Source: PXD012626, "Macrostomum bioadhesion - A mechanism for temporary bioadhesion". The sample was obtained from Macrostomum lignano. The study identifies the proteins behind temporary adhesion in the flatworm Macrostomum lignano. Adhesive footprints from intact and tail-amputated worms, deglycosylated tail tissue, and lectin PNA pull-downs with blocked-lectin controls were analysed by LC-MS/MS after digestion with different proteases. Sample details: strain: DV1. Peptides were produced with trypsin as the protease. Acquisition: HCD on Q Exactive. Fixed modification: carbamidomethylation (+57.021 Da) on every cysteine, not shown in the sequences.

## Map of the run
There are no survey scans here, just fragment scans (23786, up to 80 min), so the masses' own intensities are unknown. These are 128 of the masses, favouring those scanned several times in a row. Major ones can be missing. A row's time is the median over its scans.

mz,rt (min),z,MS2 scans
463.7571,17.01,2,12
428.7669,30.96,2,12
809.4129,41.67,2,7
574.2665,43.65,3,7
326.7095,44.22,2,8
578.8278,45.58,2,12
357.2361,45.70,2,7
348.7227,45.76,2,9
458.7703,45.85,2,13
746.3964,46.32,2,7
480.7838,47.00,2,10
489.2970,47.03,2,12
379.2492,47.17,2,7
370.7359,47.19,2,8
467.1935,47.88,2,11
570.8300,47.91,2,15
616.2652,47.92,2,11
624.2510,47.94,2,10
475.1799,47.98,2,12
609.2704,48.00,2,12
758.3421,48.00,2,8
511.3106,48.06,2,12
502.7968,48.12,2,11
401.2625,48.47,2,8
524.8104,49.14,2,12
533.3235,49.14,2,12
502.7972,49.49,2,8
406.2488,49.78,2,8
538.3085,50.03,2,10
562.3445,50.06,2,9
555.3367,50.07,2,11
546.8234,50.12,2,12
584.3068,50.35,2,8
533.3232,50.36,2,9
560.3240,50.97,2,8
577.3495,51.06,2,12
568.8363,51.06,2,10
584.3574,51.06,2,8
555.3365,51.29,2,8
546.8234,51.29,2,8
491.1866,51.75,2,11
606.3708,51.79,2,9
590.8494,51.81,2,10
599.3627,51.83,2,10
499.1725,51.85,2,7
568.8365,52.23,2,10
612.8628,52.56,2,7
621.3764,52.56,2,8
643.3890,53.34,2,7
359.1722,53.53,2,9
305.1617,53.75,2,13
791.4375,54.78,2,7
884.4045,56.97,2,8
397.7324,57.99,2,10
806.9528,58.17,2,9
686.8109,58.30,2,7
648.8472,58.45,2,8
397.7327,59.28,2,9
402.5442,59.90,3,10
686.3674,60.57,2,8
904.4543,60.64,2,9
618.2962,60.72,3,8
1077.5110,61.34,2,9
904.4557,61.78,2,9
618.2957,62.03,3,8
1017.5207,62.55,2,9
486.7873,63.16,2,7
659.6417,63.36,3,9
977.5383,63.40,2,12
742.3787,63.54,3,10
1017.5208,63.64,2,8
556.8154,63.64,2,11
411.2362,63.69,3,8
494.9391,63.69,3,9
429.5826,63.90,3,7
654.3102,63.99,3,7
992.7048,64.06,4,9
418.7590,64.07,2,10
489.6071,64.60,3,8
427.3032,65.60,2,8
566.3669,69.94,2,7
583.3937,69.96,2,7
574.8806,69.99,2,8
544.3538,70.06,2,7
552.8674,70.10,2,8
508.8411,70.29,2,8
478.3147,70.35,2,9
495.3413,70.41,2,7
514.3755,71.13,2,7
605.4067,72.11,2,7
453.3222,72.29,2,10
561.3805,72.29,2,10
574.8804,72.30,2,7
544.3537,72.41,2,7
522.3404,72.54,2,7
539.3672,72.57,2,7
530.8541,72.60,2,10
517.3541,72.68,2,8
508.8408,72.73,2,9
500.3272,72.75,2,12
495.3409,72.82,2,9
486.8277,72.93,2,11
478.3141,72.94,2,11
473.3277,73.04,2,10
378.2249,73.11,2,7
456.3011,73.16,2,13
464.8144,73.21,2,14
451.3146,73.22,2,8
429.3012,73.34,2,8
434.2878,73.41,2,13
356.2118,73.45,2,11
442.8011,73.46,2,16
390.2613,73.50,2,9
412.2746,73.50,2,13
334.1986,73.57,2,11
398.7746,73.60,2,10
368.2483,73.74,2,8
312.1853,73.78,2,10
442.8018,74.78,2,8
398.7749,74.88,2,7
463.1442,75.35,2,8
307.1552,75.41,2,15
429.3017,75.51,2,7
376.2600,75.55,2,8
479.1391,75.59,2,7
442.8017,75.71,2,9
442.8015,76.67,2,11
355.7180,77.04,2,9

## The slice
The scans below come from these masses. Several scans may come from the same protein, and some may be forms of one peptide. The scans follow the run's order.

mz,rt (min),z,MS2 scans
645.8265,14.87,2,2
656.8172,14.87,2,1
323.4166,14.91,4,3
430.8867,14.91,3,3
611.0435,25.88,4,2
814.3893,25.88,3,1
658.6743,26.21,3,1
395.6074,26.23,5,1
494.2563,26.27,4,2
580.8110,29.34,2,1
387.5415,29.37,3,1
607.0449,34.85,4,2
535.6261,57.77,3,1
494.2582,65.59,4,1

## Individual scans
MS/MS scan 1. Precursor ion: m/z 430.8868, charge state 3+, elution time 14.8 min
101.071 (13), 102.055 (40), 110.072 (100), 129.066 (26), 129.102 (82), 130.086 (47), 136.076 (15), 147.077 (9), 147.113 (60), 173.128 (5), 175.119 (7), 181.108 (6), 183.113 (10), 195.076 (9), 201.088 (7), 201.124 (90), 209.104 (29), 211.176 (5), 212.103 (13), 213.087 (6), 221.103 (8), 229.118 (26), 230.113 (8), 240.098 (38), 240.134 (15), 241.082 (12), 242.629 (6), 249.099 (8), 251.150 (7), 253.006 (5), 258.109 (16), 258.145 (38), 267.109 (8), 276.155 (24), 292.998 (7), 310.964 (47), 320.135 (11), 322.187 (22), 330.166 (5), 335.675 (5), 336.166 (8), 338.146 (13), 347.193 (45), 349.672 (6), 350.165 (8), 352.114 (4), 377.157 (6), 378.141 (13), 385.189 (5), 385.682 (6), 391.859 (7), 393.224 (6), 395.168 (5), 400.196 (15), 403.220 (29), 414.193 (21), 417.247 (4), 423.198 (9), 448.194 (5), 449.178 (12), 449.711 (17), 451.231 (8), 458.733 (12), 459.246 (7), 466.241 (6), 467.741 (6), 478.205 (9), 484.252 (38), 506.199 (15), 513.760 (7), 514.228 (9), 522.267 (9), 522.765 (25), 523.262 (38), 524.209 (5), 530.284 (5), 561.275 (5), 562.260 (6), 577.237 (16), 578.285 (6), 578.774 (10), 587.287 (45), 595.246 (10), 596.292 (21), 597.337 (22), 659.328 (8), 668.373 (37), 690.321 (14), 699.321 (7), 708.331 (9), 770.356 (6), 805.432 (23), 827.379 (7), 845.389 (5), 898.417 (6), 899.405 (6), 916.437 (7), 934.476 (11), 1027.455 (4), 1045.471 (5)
Likeliest peptide: VEQEHALHAEK [high]
Ions assigned:
* 101.071 = Q immonium
* 102.055 = E immonium
* 110.072 = H immonium
* 129.102 = y1-H2O
* 130.086 = y1-NH3
* 147.113 = y1
* 181.108 = internal-HA-CO
* 201.088 = internal-AE
* 201.124 = a2
* 209.104 = internal-HA
* 229.118 = b2
* 230.113 = internal-EQ-CO
* 240.098 = internal-EQ-H2O
* 242.629 = y4²⁺
* 249.099 = internal-EH-H2O
* 251.150 = internal-LH
* 258.109 = internal-EQ
* 258.145 = y2-H2O
* 267.109 = internal-EH
* 276.155 = y2
* 320.135 = internal-EHA-H2O
* 322.187 = internal-HAL
* 330.166 = y3-NH3
* 338.146 = internal-EHA
* 347.193 = y3
* 377.157 = internal-QEH-H2O
* 393.224 = internal-ALHA
* 395.168 = internal-QEH
* 403.220 = y7²⁺
* 451.231 = internal-EHAL
* 458.733 = y8-H2O²⁺
* 459.246 = internal-HALH
* 466.241 = y4-H2O
* 467.741 = y8²⁺
* 484.252 = y4
* 522.765 = y9-H2O²⁺
* 523.262 = y9-NH3²⁺
* 524.209 = internal-EQEH
* 587.287 = y10-H2O²⁺
* 596.292 = y10²⁺
* 597.337 = y5
* 668.373 = y6
* 805.432 = y7
* 934.476 = y8

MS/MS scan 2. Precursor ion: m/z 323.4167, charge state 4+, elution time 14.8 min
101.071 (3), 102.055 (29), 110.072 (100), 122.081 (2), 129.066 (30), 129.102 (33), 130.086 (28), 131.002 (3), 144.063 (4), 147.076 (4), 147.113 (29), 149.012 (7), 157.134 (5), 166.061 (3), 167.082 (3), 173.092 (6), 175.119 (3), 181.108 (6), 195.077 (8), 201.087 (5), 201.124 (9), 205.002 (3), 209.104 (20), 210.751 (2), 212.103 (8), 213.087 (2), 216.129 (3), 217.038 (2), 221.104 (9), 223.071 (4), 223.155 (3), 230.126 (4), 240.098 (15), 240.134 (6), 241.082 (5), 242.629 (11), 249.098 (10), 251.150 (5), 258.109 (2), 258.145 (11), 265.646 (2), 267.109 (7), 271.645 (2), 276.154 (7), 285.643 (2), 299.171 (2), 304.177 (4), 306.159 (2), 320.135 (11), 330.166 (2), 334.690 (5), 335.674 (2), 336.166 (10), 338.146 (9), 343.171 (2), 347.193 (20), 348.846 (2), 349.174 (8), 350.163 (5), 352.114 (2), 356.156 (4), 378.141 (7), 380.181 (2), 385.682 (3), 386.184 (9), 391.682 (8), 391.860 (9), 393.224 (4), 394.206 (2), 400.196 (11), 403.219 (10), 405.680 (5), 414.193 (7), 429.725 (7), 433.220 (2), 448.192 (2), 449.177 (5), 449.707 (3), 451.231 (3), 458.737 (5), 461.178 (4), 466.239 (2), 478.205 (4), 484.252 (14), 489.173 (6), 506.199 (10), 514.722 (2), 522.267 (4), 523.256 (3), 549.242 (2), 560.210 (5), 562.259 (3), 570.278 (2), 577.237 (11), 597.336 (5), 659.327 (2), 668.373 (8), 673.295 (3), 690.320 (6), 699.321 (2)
Same neutral mass as scan 1, in a different charge state and at about the same time. Recurring here: that scan's y1, y2, y3, y4, y4²⁺, y5, y6 and y7²⁺.
Likeliest peptide: VEQEHALHAEK [high]
Ions assigned:
* 101.071 = Q immonium
* 102.055 = E immonium
* 110.072 = H immonium
* 129.102 = y1-H2O
* 130.086 = y1-NH3
* 147.113 = y1
* 201.124 = a2
* 242.629 = y4²⁺
* 258.145 = y2-H2O
* 276.154 = y2
* 299.171 = y5²⁺
* 320.135 = internal-EHA-H2O
* 330.166 = y3-NH3
* 334.690 = y6²⁺
* 338.146 = internal-EHA
* 347.193 = y3
* 393.224 = internal-ALHA
* 403.219 = y7²⁺
* 451.231 = internal-EHAL
* 458.737 = y8-H2O²⁺
* 466.239 = y4-H2O
* 484.252 = y4
* 523.256 = y9-NH3²⁺
* 597.336 = y5
* 668.373 = y6

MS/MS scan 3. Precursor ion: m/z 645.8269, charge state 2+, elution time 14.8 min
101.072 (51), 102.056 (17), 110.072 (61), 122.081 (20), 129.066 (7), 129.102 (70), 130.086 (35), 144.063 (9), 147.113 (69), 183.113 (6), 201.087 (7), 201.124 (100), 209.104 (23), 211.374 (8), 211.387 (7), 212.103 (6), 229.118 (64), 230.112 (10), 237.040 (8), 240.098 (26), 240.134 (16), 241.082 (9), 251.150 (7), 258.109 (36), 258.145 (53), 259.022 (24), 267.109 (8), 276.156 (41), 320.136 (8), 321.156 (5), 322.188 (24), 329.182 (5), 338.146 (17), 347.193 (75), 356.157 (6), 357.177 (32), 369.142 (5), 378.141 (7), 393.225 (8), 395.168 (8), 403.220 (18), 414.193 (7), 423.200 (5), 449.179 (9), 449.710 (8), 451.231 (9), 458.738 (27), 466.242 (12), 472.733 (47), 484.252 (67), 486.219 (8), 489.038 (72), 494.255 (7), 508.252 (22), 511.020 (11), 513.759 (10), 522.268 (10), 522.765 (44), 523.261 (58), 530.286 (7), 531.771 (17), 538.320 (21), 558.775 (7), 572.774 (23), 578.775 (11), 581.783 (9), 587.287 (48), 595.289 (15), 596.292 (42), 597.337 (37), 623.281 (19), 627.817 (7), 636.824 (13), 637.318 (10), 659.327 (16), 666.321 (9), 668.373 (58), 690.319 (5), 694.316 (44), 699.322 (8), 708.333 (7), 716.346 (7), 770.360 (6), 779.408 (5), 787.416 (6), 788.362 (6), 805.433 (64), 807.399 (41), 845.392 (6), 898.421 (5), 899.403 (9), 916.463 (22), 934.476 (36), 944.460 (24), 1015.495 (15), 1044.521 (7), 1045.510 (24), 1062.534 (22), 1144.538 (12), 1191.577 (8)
Same neutral mass as scan 1, in a different charge state and at about the same time. Shared peaks include scan 1's y3, y4, y5, y6, y7, y7²⁺, y8 and y10²⁺.
Likeliest peptide: VEQEHALHAEK [high]
Ions assigned:
* 101.072 = Q immonium
* 102.056 = E immonium
* 110.072 = H immonium
* 129.102 = y1-H2O
* 130.086 = y1-NH3
* 147.113 = y1
* 201.087 = internal-AE
* 201.124 = a2
* 209.104 = internal-HA
* 229.118 = b2
* 230.112 = internal-EQ-CO
* 240.098 = internal-EQ-H2O
* 251.150 = internal-LH
* 258.109 = internal-EQ
* 258.145 = y2-H2O
* 267.109 = internal-EH
* 276.156 = y2
* 320.136 = internal-EHA-H2O
* 322.188 = internal-HAL
* 329.182 = a3
* 338.146 = internal-EHA
* 347.193 = y3
* 357.177 = b3
* 393.225 = internal-ALHA
* 395.168 = internal-QEH
* 403.220 = y7²⁺
* 451.231 = internal-EHAL
* 458.738 = y8-H2O²⁺
* 466.242 = y4-H2O
* 472.733 = b8²⁺
* 484.252 = y4
* 486.219 = b4
* 508.252 = b9²⁺
* 522.765 = y9-H2O²⁺
* 523.261 = y9-NH3²⁺
* 531.771 = y9²⁺
* 572.774 = b10²⁺
* 587.287 = y10-H2O²⁺
* 596.292 = y10²⁺
* 597.337 = y5
* 623.281 = b5
* 636.824 = prec-H2O²⁺
* 637.318 = prec-NH3²⁺
* 666.321 = a6
* 668.373 = y6
* 694.316 = b6
* 779.408 = a7
* 787.416 = y7-H2O
* 805.433 = y7
* 807.399 = b7
* 916.463 = y8-H2O
* 934.476 = y8
* 944.460 = b8
* 1015.495 = b9
* 1044.521 = y9-H2O
* 1045.510 = y9-NH3
* 1062.534 = y9
* 1144.538 = b10
* 1191.577 = y10

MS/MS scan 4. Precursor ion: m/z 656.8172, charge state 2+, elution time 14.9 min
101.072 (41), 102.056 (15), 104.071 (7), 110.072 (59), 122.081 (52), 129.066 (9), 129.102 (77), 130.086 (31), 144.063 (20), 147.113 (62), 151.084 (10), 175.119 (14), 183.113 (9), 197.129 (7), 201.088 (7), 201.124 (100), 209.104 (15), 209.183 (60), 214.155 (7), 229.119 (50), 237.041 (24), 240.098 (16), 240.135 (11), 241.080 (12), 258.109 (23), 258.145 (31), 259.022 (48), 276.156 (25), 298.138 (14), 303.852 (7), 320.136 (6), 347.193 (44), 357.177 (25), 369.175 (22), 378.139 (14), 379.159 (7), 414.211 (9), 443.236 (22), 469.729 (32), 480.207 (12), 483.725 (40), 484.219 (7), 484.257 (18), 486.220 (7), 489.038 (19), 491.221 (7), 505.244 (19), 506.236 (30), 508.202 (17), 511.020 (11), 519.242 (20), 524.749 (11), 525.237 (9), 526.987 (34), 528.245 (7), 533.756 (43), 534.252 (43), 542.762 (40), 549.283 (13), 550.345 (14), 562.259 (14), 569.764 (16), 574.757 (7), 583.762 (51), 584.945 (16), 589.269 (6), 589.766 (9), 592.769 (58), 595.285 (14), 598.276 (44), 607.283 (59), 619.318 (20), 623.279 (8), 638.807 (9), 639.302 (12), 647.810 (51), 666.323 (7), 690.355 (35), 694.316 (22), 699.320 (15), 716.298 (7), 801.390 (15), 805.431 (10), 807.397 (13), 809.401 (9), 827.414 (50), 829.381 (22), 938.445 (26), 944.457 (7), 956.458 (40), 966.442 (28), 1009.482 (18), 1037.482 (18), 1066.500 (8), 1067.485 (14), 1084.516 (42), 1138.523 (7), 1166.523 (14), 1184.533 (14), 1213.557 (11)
Likeliest peptide: no confident match

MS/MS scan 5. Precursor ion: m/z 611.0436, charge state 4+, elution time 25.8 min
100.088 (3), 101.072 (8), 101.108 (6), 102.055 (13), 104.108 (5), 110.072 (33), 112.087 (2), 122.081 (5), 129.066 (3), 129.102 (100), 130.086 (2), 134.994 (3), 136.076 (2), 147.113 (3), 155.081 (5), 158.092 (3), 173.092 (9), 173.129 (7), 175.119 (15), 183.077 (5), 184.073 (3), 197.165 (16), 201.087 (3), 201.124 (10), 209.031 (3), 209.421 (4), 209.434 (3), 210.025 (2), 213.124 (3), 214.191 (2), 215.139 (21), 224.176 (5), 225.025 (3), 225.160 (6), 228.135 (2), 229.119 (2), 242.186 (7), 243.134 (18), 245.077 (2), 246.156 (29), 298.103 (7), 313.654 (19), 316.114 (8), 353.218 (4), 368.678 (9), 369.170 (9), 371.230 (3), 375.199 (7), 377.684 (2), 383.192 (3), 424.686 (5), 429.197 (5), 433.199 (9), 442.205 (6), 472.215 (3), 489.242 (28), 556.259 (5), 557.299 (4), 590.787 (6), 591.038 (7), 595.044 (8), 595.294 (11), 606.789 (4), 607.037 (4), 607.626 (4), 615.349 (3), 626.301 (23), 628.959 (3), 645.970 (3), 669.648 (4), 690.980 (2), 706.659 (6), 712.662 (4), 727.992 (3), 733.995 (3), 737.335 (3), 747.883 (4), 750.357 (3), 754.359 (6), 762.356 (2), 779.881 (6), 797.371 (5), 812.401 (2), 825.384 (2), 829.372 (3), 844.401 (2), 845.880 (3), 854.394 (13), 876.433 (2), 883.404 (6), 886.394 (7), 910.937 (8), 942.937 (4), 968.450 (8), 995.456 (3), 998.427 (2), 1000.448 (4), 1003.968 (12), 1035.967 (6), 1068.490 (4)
Likeliest peptide: KLEADINAM(+15.99)RGDLDEQHNEAR [high]
Ions assigned:
* 101.072 = Q immonium
* 101.108 = a1
* 102.055 = E immonium
* 110.072 = H immonium
* 112.087 = R-NH3 immonium
* 158.092 = y1-NH3
* 173.092 = internal-EA-CO
* 175.119 = y1
* 183.077 = internal-EA-H2O
* 201.087 = internal-EA
* 201.124 = internal-DI-CO
* 213.124 = b4-NH3²⁺
* 214.191 = a2
* 215.139 = internal-LE-CO
* 224.176 = b2-H2O
* 225.160 = b2-NH3
* 228.135 = internal-IN
* 229.119 = internal-DI
* 242.186 = b2
* 243.134 = internal-LE
* 245.077 = internal-DE
* 246.156 = y2
* 298.103 = internal-EAD-H2O
* 313.654 = y5²⁺
* 316.114 = internal-EAD
* 353.218 = b3-H2O
* 368.678 = y6-H2O²⁺
* 369.170 = y6-NH3²⁺
* 371.230 = b3
* 375.199 = y3
* 377.684 = y6²⁺
* 429.197 = internal-LEAD
* 433.199 = y7-H2O²⁺
* 442.205 = y7²⁺
* 472.215 = y4-NH3
* 489.242 = y4
* 556.259 = y9²⁺
* 557.299 = b5
* 595.044 = prec-CH4SO⁴⁺
* 595.294 = prec-CH4SO⁴⁺+i
* 606.789 = prec-NH3⁴⁺
* 607.037 = prec-NH3⁴⁺+i
* 626.301 = y5
* 628.959 = y16³⁺
* 690.980 = y18³⁺
* 733.995 = y19³⁺
* 737.335 = y6-NH3
* 754.359 = y6
* 779.881 = b14²⁺
* 797.371 = y14-CH4SO²⁺
* 829.372 = y14²⁺
* 844.401 = b15²⁺
* 854.394 = y15-CH4SO²⁺
* 883.404 = y7
* 886.394 = y15²⁺
* 910.937 = y16-CH4SO²⁺
* 942.937 = y16²⁺
* 968.450 = b17-NH3²⁺
* 998.427 = y8
* 1000.448 = y17²⁺
* 1003.968 = y18-CH4SO²⁺
* 1035.967 = y18²⁺

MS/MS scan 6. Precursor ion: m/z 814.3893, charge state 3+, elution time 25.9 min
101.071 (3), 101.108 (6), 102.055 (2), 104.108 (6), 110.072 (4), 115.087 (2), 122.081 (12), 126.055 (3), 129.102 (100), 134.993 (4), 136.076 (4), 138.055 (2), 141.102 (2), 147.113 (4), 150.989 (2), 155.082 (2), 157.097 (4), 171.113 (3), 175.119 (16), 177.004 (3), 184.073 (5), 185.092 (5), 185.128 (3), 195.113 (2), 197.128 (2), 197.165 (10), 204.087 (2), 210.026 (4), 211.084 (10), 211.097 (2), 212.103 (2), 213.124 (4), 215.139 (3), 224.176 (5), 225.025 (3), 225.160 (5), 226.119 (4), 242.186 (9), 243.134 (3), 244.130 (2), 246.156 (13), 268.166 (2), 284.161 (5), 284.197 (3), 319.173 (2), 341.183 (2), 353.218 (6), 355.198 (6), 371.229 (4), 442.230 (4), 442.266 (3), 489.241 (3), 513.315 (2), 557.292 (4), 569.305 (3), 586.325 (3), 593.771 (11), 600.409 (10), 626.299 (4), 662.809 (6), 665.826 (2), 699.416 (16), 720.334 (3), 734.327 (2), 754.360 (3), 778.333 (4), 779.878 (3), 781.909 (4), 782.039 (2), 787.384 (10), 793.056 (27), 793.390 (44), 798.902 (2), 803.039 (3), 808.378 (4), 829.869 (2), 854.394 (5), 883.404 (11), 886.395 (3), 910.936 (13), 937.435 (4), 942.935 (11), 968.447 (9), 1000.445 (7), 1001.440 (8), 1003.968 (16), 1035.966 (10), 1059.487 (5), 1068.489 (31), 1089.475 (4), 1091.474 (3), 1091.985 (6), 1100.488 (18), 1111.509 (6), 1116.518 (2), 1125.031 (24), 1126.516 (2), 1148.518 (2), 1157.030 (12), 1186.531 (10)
The same neutral mass as scan 5, at another charge and at about the same time. Recurring here: that scan's y4, y5, y6, y7, y15²⁺, y16²⁺, y17²⁺ and y18²⁺.
Likeliest peptide: KLEADINAM(+15.99)RGDLDEQHNEAR [high]
Ions assigned:
* 101.071 = Q immonium
* 101.108 = a1
* 102.055 = E immonium
* 110.072 = H immonium
* 175.119 = y1
* 213.124 = b4-NH3²⁺
* 224.176 = b2-H2O
* 225.160 = b2-NH3
* 242.186 = b2
* 246.156 = y2
* 353.218 = b3-H2O
* 371.229 = b3
* 442.266 = b4
* 489.241 = y4
* 557.292 = b5
* 626.299 = y5
* 665.826 = b12²⁺
* 720.334 = y12²⁺
* 754.360 = y6
* 779.878 = b14²⁺
* 793.056 = prec-CH4SO³⁺
* 793.390 = prec-CH4SO³⁺+i
* 808.378 = prec-H2O³⁺
* 854.394 = y15-CH4SO²⁺
* 883.404 = y7
* 886.395 = y15²⁺
* 910.936 = y16-CH4SO²⁺
* 942.935 = y16²⁺
* 968.447 = b17-NH3²⁺
* 1000.445 = y17²⁺
* 1003.968 = y18-CH4SO²⁺
* 1035.966 = y18²⁺
* 1068.489 = y19-CH4SO²⁺
* 1091.474 = y19-H2O²⁺
* 1091.985 = y19-H2O²⁺+i
* 1100.488 = y19²⁺
* 1111.509 = y9
* 1125.031 = y20-CH4SO²⁺
* 1148.518 = y20-NH3²⁺
* 1157.030 = y20²⁺

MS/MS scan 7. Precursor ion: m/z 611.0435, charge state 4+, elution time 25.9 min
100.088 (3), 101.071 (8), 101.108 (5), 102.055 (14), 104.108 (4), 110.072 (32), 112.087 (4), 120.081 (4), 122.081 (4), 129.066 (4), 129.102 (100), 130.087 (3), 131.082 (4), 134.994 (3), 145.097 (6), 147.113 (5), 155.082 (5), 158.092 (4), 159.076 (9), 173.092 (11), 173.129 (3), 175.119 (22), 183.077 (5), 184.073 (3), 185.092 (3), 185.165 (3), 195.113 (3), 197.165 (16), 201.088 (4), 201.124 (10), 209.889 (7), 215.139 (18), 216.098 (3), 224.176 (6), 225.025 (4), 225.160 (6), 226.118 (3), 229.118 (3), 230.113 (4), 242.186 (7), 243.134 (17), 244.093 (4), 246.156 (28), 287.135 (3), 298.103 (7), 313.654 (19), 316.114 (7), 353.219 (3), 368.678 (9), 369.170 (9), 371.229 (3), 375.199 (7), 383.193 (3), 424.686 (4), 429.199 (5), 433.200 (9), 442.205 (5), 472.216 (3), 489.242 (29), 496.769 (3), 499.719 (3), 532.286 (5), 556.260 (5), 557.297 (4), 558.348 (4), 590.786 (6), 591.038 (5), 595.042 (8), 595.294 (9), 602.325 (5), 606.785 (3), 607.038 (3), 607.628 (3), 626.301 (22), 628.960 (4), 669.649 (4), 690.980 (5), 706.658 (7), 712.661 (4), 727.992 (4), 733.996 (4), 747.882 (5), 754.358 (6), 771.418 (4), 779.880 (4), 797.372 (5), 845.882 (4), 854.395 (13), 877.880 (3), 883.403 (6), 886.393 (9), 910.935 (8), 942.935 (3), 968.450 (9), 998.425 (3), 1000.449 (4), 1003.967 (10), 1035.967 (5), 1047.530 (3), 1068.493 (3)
Same precursor as scan 5 and at about the same time. Shared peaks include scan 5's y9²⁺, y15²⁺, y16²⁺, y16³⁺, y17²⁺, y18²⁺, y18³⁺ and y19³⁺.
Likeliest peptide: KLEADINAM(+15.99)RGDLDEQHNEAR [high]
Ions assigned:
* 101.071 = Q immonium
* 101.108 = a1
* 102.055 = E immonium
* 110.072 = H immonium
* 112.087 = R-NH3 immonium
* 158.092 = y1-NH3
* 173.092 = internal-EA-CO
* 175.119 = y1
* 183.077 = internal-EA-H2O
* 201.088 = internal-EA
* 201.124 = internal-DI-CO
* 215.139 = internal-LE-CO
* 216.098 = internal-NE-CO
* 224.176 = b2-H2O
* 225.160 = b2-NH3
* 229.118 = internal-DI
* 242.186 = b2
* 243.134 = internal-LE
* 244.093 = internal-NE
* 246.156 = y2
* 298.103 = internal-EAD-H2O
* 313.654 = y5²⁺
* 316.114 = internal-EAD
* 353.219 = b3-H2O
* 368.678 = y6-H2O²⁺
* 369.170 = y6-NH3²⁺
* 371.229 = b3
* 375.199 = y3
* 429.199 = internal-LEAD
* 433.200 = y7-H2O²⁺
* 442.205 = y7²⁺
* 472.216 = y4-NH3
* 489.242 = y4
* 499.719 = y8²⁺
* 556.260 = y9²⁺
* 557.297 = b5
* 595.042 = prec-CH4SO⁴⁺
* 595.294 = prec-CH4SO⁴⁺+i
* 606.785 = prec-NH3⁴⁺
* 607.038 = prec-NH3⁴⁺+i
* 626.301 = y5
* 628.960 = y16³⁺
* 690.980 = y18³⁺
* 733.996 = y19³⁺
* 754.358 = y6
* 779.880 = b14²⁺
* 854.395 = y15-CH4SO²⁺
* 877.880 = y15-NH3²⁺
* 883.403 = y7
* 886.393 = y15²⁺
* 910.935 = y16-CH4SO²⁺
* 942.935 = y16²⁺
* 968.450 = b17-NH3²⁺
* 998.425 = y8
* 1000.449 = y17²⁺
* 1003.967 = y18-CH4SO²⁺
* 1035.967 = y18²⁺

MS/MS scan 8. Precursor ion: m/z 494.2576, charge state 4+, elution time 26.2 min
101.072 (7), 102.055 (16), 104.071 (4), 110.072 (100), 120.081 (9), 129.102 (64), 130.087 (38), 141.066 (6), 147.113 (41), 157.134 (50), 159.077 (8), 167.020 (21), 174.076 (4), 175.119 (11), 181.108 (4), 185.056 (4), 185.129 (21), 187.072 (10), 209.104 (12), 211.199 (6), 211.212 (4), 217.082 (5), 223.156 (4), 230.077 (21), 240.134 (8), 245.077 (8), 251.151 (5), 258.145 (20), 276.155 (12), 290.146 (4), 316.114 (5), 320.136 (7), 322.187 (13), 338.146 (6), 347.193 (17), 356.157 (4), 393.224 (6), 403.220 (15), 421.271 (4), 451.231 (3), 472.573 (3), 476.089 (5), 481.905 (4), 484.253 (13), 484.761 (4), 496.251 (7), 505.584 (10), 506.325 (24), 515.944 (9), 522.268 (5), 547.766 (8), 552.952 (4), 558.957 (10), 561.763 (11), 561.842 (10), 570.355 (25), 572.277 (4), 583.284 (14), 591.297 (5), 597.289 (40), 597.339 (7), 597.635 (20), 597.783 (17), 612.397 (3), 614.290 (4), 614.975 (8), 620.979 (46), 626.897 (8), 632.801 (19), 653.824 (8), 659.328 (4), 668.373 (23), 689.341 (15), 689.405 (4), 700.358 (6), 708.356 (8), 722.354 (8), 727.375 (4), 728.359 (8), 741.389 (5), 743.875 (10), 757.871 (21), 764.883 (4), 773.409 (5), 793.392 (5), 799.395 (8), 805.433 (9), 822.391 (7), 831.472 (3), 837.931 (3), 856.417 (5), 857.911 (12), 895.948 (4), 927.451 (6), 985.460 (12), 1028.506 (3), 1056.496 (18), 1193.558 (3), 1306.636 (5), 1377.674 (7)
Against scan 3, this peptide measures about 683.36 Da heavier. Shared peaks include that scan's y1, y2, y3, y4, y5, y6, y7 and y7²⁺. Moved by the same mass: that scan's b5 to 1306.636 (b11 here), b6 to 1377.674 (b12 here).
Likeliest peptide: LADEVRVEQEHALHAEK [high]
Ions assigned:
* 101.072 = Q immonium
* 102.055 = E immonium
* 110.072 = H immonium
* 129.102 = y1-H2O
* 130.087 = y1-NH3
* 147.113 = y1
* 157.134 = a2
* 159.077 = internal-AD-CO
* 181.108 = internal-HA-CO
* 185.129 = b2
* 187.072 = internal-AD
* 209.104 = internal-HA
* 217.082 = internal-DE-CO
* 223.156 = internal-LH-CO
* 245.077 = internal-DE
* 251.151 = internal-LH
* 258.145 = y2-H2O
* 276.155 = y2
* 316.114 = internal-ADE
* 320.136 = internal-EHA-H2O
* 322.187 = internal-HAL
* 338.146 = internal-EHA
* 347.193 = y3
* 393.224 = internal-ALHA
* 403.220 = y7²⁺
* 451.231 = internal-EHAL
* 484.253 = y4
* 515.944 = y13³⁺
* 558.957 = y14³⁺
* 597.339 = y5
* 620.979 = y16³⁺
* 653.824 = b11²⁺
* 668.373 = y6
* 689.341 = b12²⁺
* 773.409 = y13²⁺
* 805.433 = y7
* 837.931 = y14²⁺
* 1306.636 = b11
* 1377.674 = b12

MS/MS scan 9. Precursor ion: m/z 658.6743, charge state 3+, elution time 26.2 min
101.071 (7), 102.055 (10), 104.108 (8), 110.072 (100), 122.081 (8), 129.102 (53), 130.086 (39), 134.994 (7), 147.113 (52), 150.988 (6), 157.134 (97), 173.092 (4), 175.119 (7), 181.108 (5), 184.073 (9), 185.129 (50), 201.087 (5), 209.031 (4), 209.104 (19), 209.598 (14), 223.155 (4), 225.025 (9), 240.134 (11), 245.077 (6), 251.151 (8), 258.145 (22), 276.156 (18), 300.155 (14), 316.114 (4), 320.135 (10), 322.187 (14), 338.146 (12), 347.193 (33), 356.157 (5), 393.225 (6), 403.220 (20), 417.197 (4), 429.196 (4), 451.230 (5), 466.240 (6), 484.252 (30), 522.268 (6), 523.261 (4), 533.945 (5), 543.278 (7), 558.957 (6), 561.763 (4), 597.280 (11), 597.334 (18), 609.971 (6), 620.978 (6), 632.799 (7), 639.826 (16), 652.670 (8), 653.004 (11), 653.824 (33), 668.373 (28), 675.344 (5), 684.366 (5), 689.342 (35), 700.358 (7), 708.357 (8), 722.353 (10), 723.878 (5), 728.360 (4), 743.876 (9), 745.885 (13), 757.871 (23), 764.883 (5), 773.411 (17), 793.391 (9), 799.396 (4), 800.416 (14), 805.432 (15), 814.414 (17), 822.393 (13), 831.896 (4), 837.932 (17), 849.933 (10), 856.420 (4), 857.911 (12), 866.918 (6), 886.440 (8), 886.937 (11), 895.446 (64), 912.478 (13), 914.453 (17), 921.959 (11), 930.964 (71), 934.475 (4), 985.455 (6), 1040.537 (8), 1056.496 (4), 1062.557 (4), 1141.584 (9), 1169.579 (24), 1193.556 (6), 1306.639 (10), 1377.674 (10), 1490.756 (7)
Same neutral mass as scan 8, at another charge and at about the same time. Recurring here: scan 8's y5, y6, y7, y7²⁺, y13²⁺, y14²⁺, y14³⁺ and y16³⁺.
Likeliest peptide: LADEVRVEQEHALHAEK [high]
Ions assigned:
* 101.071 = Q immonium
* 102.055 = E immonium
* 110.072 = H immonium
* 129.102 = y1-H2O
* 130.086 = y1-NH3
* 147.113 = y1
* 157.134 = a2
* 173.092 = internal-AE-CO
* 181.108 = internal-HA-CO
* 185.129 = b2
* 201.087 = internal-AE
* 209.104 = internal-HA
* 223.155 = internal-LH-CO
* 245.077 = internal-DE
* 251.151 = internal-LH
* 258.145 = y2-H2O
* 276.156 = y2
* 300.155 = b3
* 316.114 = internal-ADE
* 320.135 = internal-EHA-H2O
* 322.187 = internal-HAL
* 338.146 = internal-EHA
* 347.193 = y3
* 393.225 = internal-ALHA
* 403.220 = y7²⁺
* 429.196 = b4
* 451.230 = internal-EHAL
* 466.240 = y4-H2O
* 484.252 = y4
* 523.261 = y9-NH3²⁺
* 558.957 = y14³⁺
* 597.334 = y5
* 620.978 = y16³⁺
* 652.670 = prec-H2O³⁺
* 653.004 = prec-NH3³⁺
* 653.824 = b11²⁺
* 668.373 = y6
* 684.366 = b6
* 689.342 = b12²⁺
* 723.878 = y12²⁺
* 745.885 = b13²⁺
* 773.411 = y13²⁺
* 805.432 = y7
* 814.414 = b14²⁺
* 837.932 = y14²⁺
* 849.933 = b15²⁺
* 886.440 = y15-H2O²⁺
* 886.937 = y15-NH3²⁺
* 895.446 = y15²⁺
* 912.478 = b8
* 914.453 = b16²⁺
* 921.959 = y16-H2O²⁺
* 930.964 = y16²⁺
* 934.475 = y8
* 1040.537 = b9
* 1141.584 = a10
* 1169.579 = b10
* 1306.639 = b11
* 1377.674 = b12
* 1490.756 = b13

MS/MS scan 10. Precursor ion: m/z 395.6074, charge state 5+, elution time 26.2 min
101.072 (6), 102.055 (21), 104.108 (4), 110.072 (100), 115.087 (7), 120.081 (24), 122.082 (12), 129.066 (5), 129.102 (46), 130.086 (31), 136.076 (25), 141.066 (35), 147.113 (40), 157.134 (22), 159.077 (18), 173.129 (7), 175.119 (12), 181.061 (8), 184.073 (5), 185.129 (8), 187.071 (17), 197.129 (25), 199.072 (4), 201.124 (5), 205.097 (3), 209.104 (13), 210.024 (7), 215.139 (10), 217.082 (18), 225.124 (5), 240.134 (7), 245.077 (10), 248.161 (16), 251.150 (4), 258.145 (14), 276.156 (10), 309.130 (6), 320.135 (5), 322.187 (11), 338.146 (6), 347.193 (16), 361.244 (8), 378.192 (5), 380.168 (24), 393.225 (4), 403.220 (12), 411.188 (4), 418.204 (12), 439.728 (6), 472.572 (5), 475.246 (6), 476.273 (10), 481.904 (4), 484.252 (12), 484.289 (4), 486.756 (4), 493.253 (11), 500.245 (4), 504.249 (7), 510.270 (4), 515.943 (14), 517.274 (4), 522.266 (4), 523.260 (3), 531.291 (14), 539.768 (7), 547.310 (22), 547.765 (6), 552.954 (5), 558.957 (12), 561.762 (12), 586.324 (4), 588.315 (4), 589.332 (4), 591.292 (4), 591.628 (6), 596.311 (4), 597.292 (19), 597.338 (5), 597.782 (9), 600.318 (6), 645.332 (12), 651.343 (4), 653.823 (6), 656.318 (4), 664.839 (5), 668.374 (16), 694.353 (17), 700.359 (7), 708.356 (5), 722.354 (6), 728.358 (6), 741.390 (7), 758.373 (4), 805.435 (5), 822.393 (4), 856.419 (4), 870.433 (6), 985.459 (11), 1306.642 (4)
The same neutral mass as scan 9, in a different charge state and at about the same time. Shared peaks include that scan's y2, y3, y4, y5, y6, y7, y7²⁺ and y14³⁺.
Likeliest peptide: LADEVRVEQEHALHAEK [high]
Ions assigned:
* 101.072 = Q immonium
* 102.055 = E immonium
* 110.072 = H immonium
* 129.102 = y1-H2O
* 130.086 = y1-NH3
* 147.113 = y1
* 157.134 = a2
* 185.129 = b2
* 258.145 = y2-H2O
* 276.156 = y2
* 320.135 = internal-EHA-H2O
* 322.187 = internal-HAL
* 338.146 = internal-EHA
* 347.193 = y3
* 393.225 = internal-ALHA
* 403.220 = y7²⁺
* 411.188 = b4-H2O
* 484.252 = y4
* 484.289 = internal-EVRV
* 500.245 = internal-DEVR
* 515.943 = y13³⁺
* 523.260 = y9-NH3²⁺
* 558.957 = y14³⁺
* 597.338 = y5
* 651.343 = y6-NH3
* 653.823 = b11²⁺
* 668.374 = y6
* 805.435 = y7
* 1306.642 = b11

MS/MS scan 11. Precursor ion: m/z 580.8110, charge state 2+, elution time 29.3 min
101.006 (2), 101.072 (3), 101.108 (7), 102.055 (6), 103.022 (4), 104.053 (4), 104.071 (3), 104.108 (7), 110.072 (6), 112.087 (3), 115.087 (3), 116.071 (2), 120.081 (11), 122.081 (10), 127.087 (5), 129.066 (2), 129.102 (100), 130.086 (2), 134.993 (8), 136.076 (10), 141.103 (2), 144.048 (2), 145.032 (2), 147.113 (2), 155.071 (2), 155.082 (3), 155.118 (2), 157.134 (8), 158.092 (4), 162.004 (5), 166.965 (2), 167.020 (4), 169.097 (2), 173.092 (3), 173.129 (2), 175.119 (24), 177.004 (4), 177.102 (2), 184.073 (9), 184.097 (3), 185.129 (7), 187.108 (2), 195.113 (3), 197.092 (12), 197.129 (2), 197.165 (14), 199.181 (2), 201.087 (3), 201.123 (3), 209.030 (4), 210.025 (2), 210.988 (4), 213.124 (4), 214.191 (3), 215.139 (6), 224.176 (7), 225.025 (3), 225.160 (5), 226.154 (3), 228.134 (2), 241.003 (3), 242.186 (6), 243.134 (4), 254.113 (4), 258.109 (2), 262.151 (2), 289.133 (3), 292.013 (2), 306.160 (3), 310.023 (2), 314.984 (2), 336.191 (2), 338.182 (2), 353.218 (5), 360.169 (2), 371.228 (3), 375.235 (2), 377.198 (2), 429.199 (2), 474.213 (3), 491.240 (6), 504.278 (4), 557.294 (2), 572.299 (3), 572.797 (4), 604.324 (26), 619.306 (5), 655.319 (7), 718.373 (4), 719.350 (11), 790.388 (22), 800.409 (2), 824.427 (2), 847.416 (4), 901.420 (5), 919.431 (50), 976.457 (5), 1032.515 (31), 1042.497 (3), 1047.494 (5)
Against scan 7, the neutral mass is about 1280.54 Da lighter. Recurring here: scan 7's b2, b3, b5 and y1.
Likeliest peptide: KLEADINAMR [high]
Ions assigned:
* 101.108 = a1
* 102.055 = E immonium
* 104.053 = M immonium
* 112.087 = R-NH3 immonium
* 158.092 = y1-NH3
* 175.119 = y1
* 214.191 = a2
* 224.176 = b2-H2O
* 225.160 = b2-NH3
* 242.186 = b2
* 289.133 = y2-NH3
* 306.160 = y2
* 353.218 = b3-H2O
* 360.169 = y3-NH3
* 371.228 = b3
* 377.198 = y3
* 429.199 = internal-LEAD
* 474.213 = y4-NH3
* 491.240 = y4
* 557.294 = b5
* 572.299 = prec-NH3²⁺
* 572.797 = prec-NH3²⁺+i
* 604.324 = y5
* 719.350 = y6
* 790.388 = y7
* 901.420 = y8-H2O
* 919.431 = y8
* 1032.515 = y9

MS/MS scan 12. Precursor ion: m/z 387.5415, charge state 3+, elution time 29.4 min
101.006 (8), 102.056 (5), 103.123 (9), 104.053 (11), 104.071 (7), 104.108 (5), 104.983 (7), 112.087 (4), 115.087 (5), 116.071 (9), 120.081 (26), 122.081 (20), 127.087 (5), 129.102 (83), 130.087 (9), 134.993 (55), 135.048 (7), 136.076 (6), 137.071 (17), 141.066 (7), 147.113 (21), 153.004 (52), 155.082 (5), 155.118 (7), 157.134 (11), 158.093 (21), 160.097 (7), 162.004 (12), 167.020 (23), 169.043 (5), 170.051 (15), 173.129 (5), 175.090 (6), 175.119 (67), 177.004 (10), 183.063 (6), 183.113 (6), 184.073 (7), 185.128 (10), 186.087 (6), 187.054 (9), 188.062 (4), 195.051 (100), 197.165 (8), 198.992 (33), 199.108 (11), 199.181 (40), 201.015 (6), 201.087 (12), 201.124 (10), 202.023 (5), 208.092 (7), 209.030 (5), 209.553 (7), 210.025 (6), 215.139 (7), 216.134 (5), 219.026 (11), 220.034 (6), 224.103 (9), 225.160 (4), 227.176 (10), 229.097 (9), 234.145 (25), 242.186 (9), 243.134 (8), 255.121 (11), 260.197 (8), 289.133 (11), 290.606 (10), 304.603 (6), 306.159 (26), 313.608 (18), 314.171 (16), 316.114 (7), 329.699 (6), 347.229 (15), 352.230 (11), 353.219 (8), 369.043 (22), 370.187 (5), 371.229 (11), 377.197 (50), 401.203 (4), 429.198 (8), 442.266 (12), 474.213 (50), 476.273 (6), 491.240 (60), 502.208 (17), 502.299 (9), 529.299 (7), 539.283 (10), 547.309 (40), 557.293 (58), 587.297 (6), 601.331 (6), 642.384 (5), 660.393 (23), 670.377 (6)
Same neutral mass as scan 11, in a different charge state and at about the same time. The peaks in common include scan 11's b2, b3, b5, y1, y2, y3 and y4.
Likeliest peptide: KLEADINAMR [high]
Ions assigned:
* 102.056 = E immonium
* 104.053 = M immonium
* 112.087 = R-NH3 immonium
* 158.093 = y1-NH3
* 175.119 = y1
* 225.160 = b2-NH3
* 242.186 = b2
* 289.133 = y2-NH3
* 306.159 = y2
* 314.171 = internal-LEA
* 316.114 = internal-EAD
* 353.219 = b3-H2O
* 371.229 = b3
* 377.197 = y3
* 429.198 = internal-LEAD
* 442.266 = b4
* 474.213 = y4-NH3
* 491.240 = y4
* 529.299 = a5
* 539.283 = b5-H2O
* 557.293 = b5
* 587.297 = y5-NH3
* 642.384 = a6
* 670.377 = b6

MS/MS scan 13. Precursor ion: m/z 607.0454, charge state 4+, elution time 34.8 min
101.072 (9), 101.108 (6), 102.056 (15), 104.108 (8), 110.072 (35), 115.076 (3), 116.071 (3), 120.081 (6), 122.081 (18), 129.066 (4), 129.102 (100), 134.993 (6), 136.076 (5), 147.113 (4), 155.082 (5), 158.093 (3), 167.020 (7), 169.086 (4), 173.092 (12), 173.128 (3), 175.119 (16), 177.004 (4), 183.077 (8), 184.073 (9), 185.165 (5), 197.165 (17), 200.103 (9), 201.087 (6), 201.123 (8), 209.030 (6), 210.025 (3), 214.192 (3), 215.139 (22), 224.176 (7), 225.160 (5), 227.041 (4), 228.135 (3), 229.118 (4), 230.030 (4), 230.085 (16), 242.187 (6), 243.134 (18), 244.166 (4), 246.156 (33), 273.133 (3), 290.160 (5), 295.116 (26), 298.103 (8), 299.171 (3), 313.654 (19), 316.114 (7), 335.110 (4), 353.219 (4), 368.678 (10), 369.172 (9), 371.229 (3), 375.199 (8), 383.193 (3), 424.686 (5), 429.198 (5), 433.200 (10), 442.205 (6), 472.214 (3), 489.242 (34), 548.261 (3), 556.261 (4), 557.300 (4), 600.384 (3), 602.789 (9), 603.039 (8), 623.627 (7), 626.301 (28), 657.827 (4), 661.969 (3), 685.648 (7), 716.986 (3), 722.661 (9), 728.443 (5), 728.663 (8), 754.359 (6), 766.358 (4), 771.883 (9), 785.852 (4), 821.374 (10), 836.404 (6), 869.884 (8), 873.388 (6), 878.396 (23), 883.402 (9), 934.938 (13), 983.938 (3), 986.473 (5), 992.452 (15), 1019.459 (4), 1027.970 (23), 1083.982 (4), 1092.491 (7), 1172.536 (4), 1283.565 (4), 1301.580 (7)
Compared with scan 7, this peptide measures about 15.99 Da lighter. The peaks in common include scan 7's y3, y4, y5, y5²⁺, y6, y7, y7²⁺ and y9²⁺. Shifted by that mass, divided by the ion's charge: scan 7's b14²⁺ to 771.883, y15²⁺ to 878.396, y16²⁺ to 934.938, y16³⁺ to 623.627, y17²⁺ to 992.452.
Likeliest peptide: KLEADINAMRGDLDEQHNEAR [high]
Ions assigned:
* 101.072 = Q immonium
* 101.108 = a1
* 102.056 = E immonium
* 110.072 = H immonium
* 158.093 = y1-NH3
* 173.092 = internal-EA-CO
* 175.119 = y1
* 183.077 = internal-EA-H2O
* 201.087 = internal-EA
* 201.123 = internal-DI-CO
* 214.192 = a2
* 215.139 = internal-LE-CO
* 224.176 = b2-H2O
* 225.160 = b2-NH3
* 228.135 = internal-IN
* 229.118 = internal-DI
* 242.187 = b2
* 243.134 = internal-LE
* 246.156 = y2
* 298.103 = internal-EAD-H2O
* 299.171 = internal-INA
* 313.654 = y5²⁺
* 316.114 = internal-EAD
* 353.219 = b3-H2O
* 368.678 = y6-H2O²⁺
* 369.172 = y6-NH3²⁺
* 371.229 = b3
* 375.199 = y3
* 429.198 = internal-LEAD
* 433.200 = y7-H2O²⁺
* 442.205 = y7²⁺
* 472.214 = y4-NH3
* 489.242 = y4
* 556.261 = y9²⁺
* 602.789 = prec-NH3⁴⁺
* 603.039 = prec-NH3⁴⁺+i
* 623.627 = y16³⁺
* 626.301 = y5
* 657.827 = b12²⁺
* 661.969 = y17³⁺
* 685.648 = y18³⁺
* 728.663 = y19³⁺
* 754.359 = y6
* 766.358 = y20³⁺
* 771.883 = b14²⁺
* 785.852 = y13²⁺
* 821.374 = y14²⁺
* 836.404 = b15²⁺
* 869.884 = y15-NH3²⁺
* 878.396 = y15²⁺
* 883.402 = y7
* 934.938 = y16²⁺
* 983.938 = y17-NH3²⁺
* 992.452 = y17²⁺
* 1019.459 = y18-NH3²⁺
* 1027.970 = y18²⁺
* 1083.982 = y19-NH3²⁺
* 1092.491 = y19²⁺
* 1283.565 = y11

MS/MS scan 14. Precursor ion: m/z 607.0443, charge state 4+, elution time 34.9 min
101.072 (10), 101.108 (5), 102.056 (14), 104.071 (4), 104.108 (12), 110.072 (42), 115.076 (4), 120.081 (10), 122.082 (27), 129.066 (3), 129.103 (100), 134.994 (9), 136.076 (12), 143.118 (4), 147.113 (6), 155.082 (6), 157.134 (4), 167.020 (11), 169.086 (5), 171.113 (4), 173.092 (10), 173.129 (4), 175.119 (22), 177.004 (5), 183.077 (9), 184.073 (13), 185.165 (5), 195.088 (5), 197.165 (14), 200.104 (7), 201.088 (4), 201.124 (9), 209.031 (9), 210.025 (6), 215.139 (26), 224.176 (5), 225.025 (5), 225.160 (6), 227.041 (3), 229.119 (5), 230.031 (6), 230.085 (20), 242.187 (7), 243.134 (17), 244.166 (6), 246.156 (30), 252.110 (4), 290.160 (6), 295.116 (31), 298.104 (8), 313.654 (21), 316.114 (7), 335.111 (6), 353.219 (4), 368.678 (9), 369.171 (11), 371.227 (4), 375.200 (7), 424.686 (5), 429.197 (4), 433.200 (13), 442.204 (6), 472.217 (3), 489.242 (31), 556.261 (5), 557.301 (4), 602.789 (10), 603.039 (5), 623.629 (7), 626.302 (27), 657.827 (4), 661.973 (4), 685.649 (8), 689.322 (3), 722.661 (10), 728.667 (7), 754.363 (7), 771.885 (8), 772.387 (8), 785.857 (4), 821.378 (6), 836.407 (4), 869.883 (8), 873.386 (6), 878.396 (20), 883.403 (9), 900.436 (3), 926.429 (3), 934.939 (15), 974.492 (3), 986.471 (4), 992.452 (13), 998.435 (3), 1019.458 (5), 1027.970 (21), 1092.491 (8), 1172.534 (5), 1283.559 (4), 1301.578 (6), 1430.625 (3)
Same precursor as scan 13 and at about the same time. Recurring here: that scan's y16²⁺, y16³⁺, y17²⁺, y17³⁺, y18²⁺, y18³⁺, y19²⁺ and y19³⁺.
Likeliest peptide: KLEADINAMRGDLDEQHNEAR [high]
Ions assigned:
* 101.072 = Q immonium
* 101.108 = a1
* 102.056 = E immonium
* 110.072 = H immonium
* 173.092 = internal-EA-CO
* 175.119 = y1
* 183.077 = internal-EA-H2O
* 201.088 = internal-EA
* 201.124 = internal-DI-CO
* 215.139 = internal-LE-CO
* 224.176 = b2-H2O
* 225.160 = b2-NH3
* 229.119 = internal-DI
* 242.187 = b2
* 243.134 = internal-LE
* 246.156 = y2
* 252.110 = internal-HN
* 298.104 = internal-EAD-H2O
* 313.654 = y5²⁺
* 316.114 = internal-EAD
* 353.219 = b3-H2O
* 368.678 = y6-H2O²⁺
* 369.171 = y6-NH3²⁺
* 371.227 = b3
* 375.200 = y3
* 429.197 = internal-LEAD
* 433.200 = y7-H2O²⁺
* 442.204 = y7²⁺
* 472.217 = y4-NH3
* 489.242 = y4
* 556.261 = y9²⁺
* 602.789 = prec-NH3⁴⁺
* 603.039 = prec-NH3⁴⁺+i
* 623.629 = y16³⁺
* 626.302 = y5
* 657.827 = b12²⁺
* 661.973 = y17³⁺
* 685.649 = y18³⁺
* 728.667 = y19³⁺
* 754.363 = y6
* 771.885 = b14²⁺
* 772.387 = b14²⁺+i
* 785.857 = y13²⁺
* 821.378 = y14²⁺
* 836.407 = b15²⁺
* 869.883 = y15-NH3²⁺
* 878.396 = y15²⁺
* 883.403 = y7
* 900.436 = b16²⁺
* 926.429 = y16-NH3²⁺
* 934.939 = y16²⁺
* 992.452 = y17²⁺
* 998.435 = y8
* 1019.458 = y18-NH3²⁺
* 1027.970 = y18²⁺
* 1092.491 = y19²⁺
* 1283.559 = y11

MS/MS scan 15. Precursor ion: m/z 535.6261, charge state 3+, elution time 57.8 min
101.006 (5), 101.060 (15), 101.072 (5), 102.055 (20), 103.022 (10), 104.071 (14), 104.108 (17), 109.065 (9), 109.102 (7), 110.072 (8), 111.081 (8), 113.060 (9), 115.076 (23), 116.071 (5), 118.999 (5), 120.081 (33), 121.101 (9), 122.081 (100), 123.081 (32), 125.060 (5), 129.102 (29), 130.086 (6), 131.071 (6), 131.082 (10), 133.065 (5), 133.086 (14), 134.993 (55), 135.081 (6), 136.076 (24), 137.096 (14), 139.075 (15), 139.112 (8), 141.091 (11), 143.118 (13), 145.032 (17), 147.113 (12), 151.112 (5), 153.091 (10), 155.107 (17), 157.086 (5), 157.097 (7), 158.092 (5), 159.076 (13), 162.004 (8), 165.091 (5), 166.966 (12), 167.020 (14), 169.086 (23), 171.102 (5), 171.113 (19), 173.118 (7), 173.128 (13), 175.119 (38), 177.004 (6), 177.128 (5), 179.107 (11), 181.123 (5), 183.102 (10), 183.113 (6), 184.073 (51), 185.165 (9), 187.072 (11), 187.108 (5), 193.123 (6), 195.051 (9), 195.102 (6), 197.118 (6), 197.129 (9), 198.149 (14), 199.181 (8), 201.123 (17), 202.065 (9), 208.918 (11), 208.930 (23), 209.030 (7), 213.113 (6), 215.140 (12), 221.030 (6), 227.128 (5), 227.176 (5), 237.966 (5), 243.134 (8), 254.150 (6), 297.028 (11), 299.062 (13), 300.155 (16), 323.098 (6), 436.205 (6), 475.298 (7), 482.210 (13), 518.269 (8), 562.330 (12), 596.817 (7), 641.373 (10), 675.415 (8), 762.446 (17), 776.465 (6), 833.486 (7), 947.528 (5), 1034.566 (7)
Likeliest peptide: IGELSASNASLSATKR [fairly high]
Ions assigned:
* 102.055 = E immonium
* 143.118 = a2
* 158.092 = y1-NH3
* 171.113 = b2
* 175.119 = y1
* 300.155 = b3
* 475.298 = y4
* 562.330 = y5
* 596.817 = y12²⁺
* 675.415 = y6
* 762.446 = y7
* 833.486 = y8
* 947.528 = y9
* 1034.566 = y10

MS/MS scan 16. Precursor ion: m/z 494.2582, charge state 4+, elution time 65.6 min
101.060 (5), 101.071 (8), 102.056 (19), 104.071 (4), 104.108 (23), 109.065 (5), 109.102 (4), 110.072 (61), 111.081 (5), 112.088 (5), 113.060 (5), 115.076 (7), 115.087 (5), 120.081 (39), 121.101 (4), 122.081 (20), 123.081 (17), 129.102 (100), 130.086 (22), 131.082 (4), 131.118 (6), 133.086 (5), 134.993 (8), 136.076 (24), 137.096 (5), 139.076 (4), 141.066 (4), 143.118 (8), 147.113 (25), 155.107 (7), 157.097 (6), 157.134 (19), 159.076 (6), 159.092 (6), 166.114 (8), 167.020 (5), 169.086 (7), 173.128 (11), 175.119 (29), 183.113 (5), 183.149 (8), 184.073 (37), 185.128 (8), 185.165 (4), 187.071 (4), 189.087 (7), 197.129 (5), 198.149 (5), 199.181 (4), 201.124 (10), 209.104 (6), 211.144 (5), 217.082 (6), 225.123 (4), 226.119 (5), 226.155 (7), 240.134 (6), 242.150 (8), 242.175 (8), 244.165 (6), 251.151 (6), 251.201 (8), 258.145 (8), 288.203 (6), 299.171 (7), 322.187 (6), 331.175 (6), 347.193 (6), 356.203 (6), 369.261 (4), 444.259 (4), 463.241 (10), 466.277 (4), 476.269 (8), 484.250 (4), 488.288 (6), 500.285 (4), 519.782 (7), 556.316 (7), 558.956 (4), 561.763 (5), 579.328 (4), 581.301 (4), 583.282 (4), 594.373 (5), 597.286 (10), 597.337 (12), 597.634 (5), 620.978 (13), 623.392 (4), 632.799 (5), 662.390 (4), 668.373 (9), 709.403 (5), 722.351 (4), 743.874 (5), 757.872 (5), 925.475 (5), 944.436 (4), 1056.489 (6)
Same precursor as scan 8, but 39 min later. Shared peaks include scan 8's b2, y1, y3, y4, y5, y6, y14³⁺ and y16³⁺.
Likeliest peptide: LADEVRVEQEHALHAEK [high]
Ions assigned:
* 101.071 = Q immonium
* 102.056 = E immonium
* 110.072 = H immonium
* 112.088 = R-NH3 immonium
* 129.102 = y1-H2O
* 130.086 = y1-NH3
* 147.113 = y1
* 157.134 = a2
* 185.128 = b2
* 258.145 = y2-H2O
* 299.171 = y5²⁺
* 322.187 = internal-HAL
* 347.193 = y3
* 484.250 = y4
* 558.956 = y14³⁺
* 579.328 = y5-H2O
* 597.337 = y5
* 620.978 = y16³⁺
* 668.373 = y6

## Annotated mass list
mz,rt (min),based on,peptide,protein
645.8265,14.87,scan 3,VEQEHALHAEK,Myosin heavy chain (A0A267EE99)
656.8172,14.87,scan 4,not assigned,-
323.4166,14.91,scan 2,VEQEHALHAEK,Myosin heavy chain (A0A267EE99)
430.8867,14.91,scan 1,VEQEHALHAEK,Myosin heavy chain (A0A267EE99)
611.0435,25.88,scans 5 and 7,KLEADINAM(+15.99)RGDLDEQHNEAR,Myosin heavy chain (A0A267EE99)
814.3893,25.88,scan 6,KLEADINAM(+15.99)RGDLDEQHNEAR,Myosin heavy chain (A0A267EE99)
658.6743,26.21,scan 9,LADEVRVEQEHALHAEK,Myosin heavy chain (A0A267EE99)
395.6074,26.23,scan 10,LADEVRVEQEHALHAEK,Myosin heavy chain (A0A267EE99)
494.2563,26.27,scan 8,LADEVRVEQEHALHAEK,Myosin heavy chain (A0A267EE99)
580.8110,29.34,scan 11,KLEADINAMR,Myosin heavy chain (A0A267EE99)
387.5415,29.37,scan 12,KLEADINAMR,Myosin heavy chain (A0A267EE99)
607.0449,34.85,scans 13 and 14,KLEADINAMRGDLDEQHNEAR,Myosin heavy chain (A0A267EE99)
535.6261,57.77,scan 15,IGELSASNASLSATKR,Myosin heavy chain (A0A267EE99)
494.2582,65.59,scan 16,LADEVRVEQEHALHAEK,Myosin heavy chain (A0A267EE99)

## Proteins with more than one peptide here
- Scans 1, 2, 3, 5, 6, 7, 8, 9, 10, 11, 12, 13, 14, 15 and 16: 5 peptides of Myosin heavy chain (BOX15_Mlig030327g1, A0A267EE99). These scans cover residues 1710-1746 and 1762-1778 of its 1943 residues.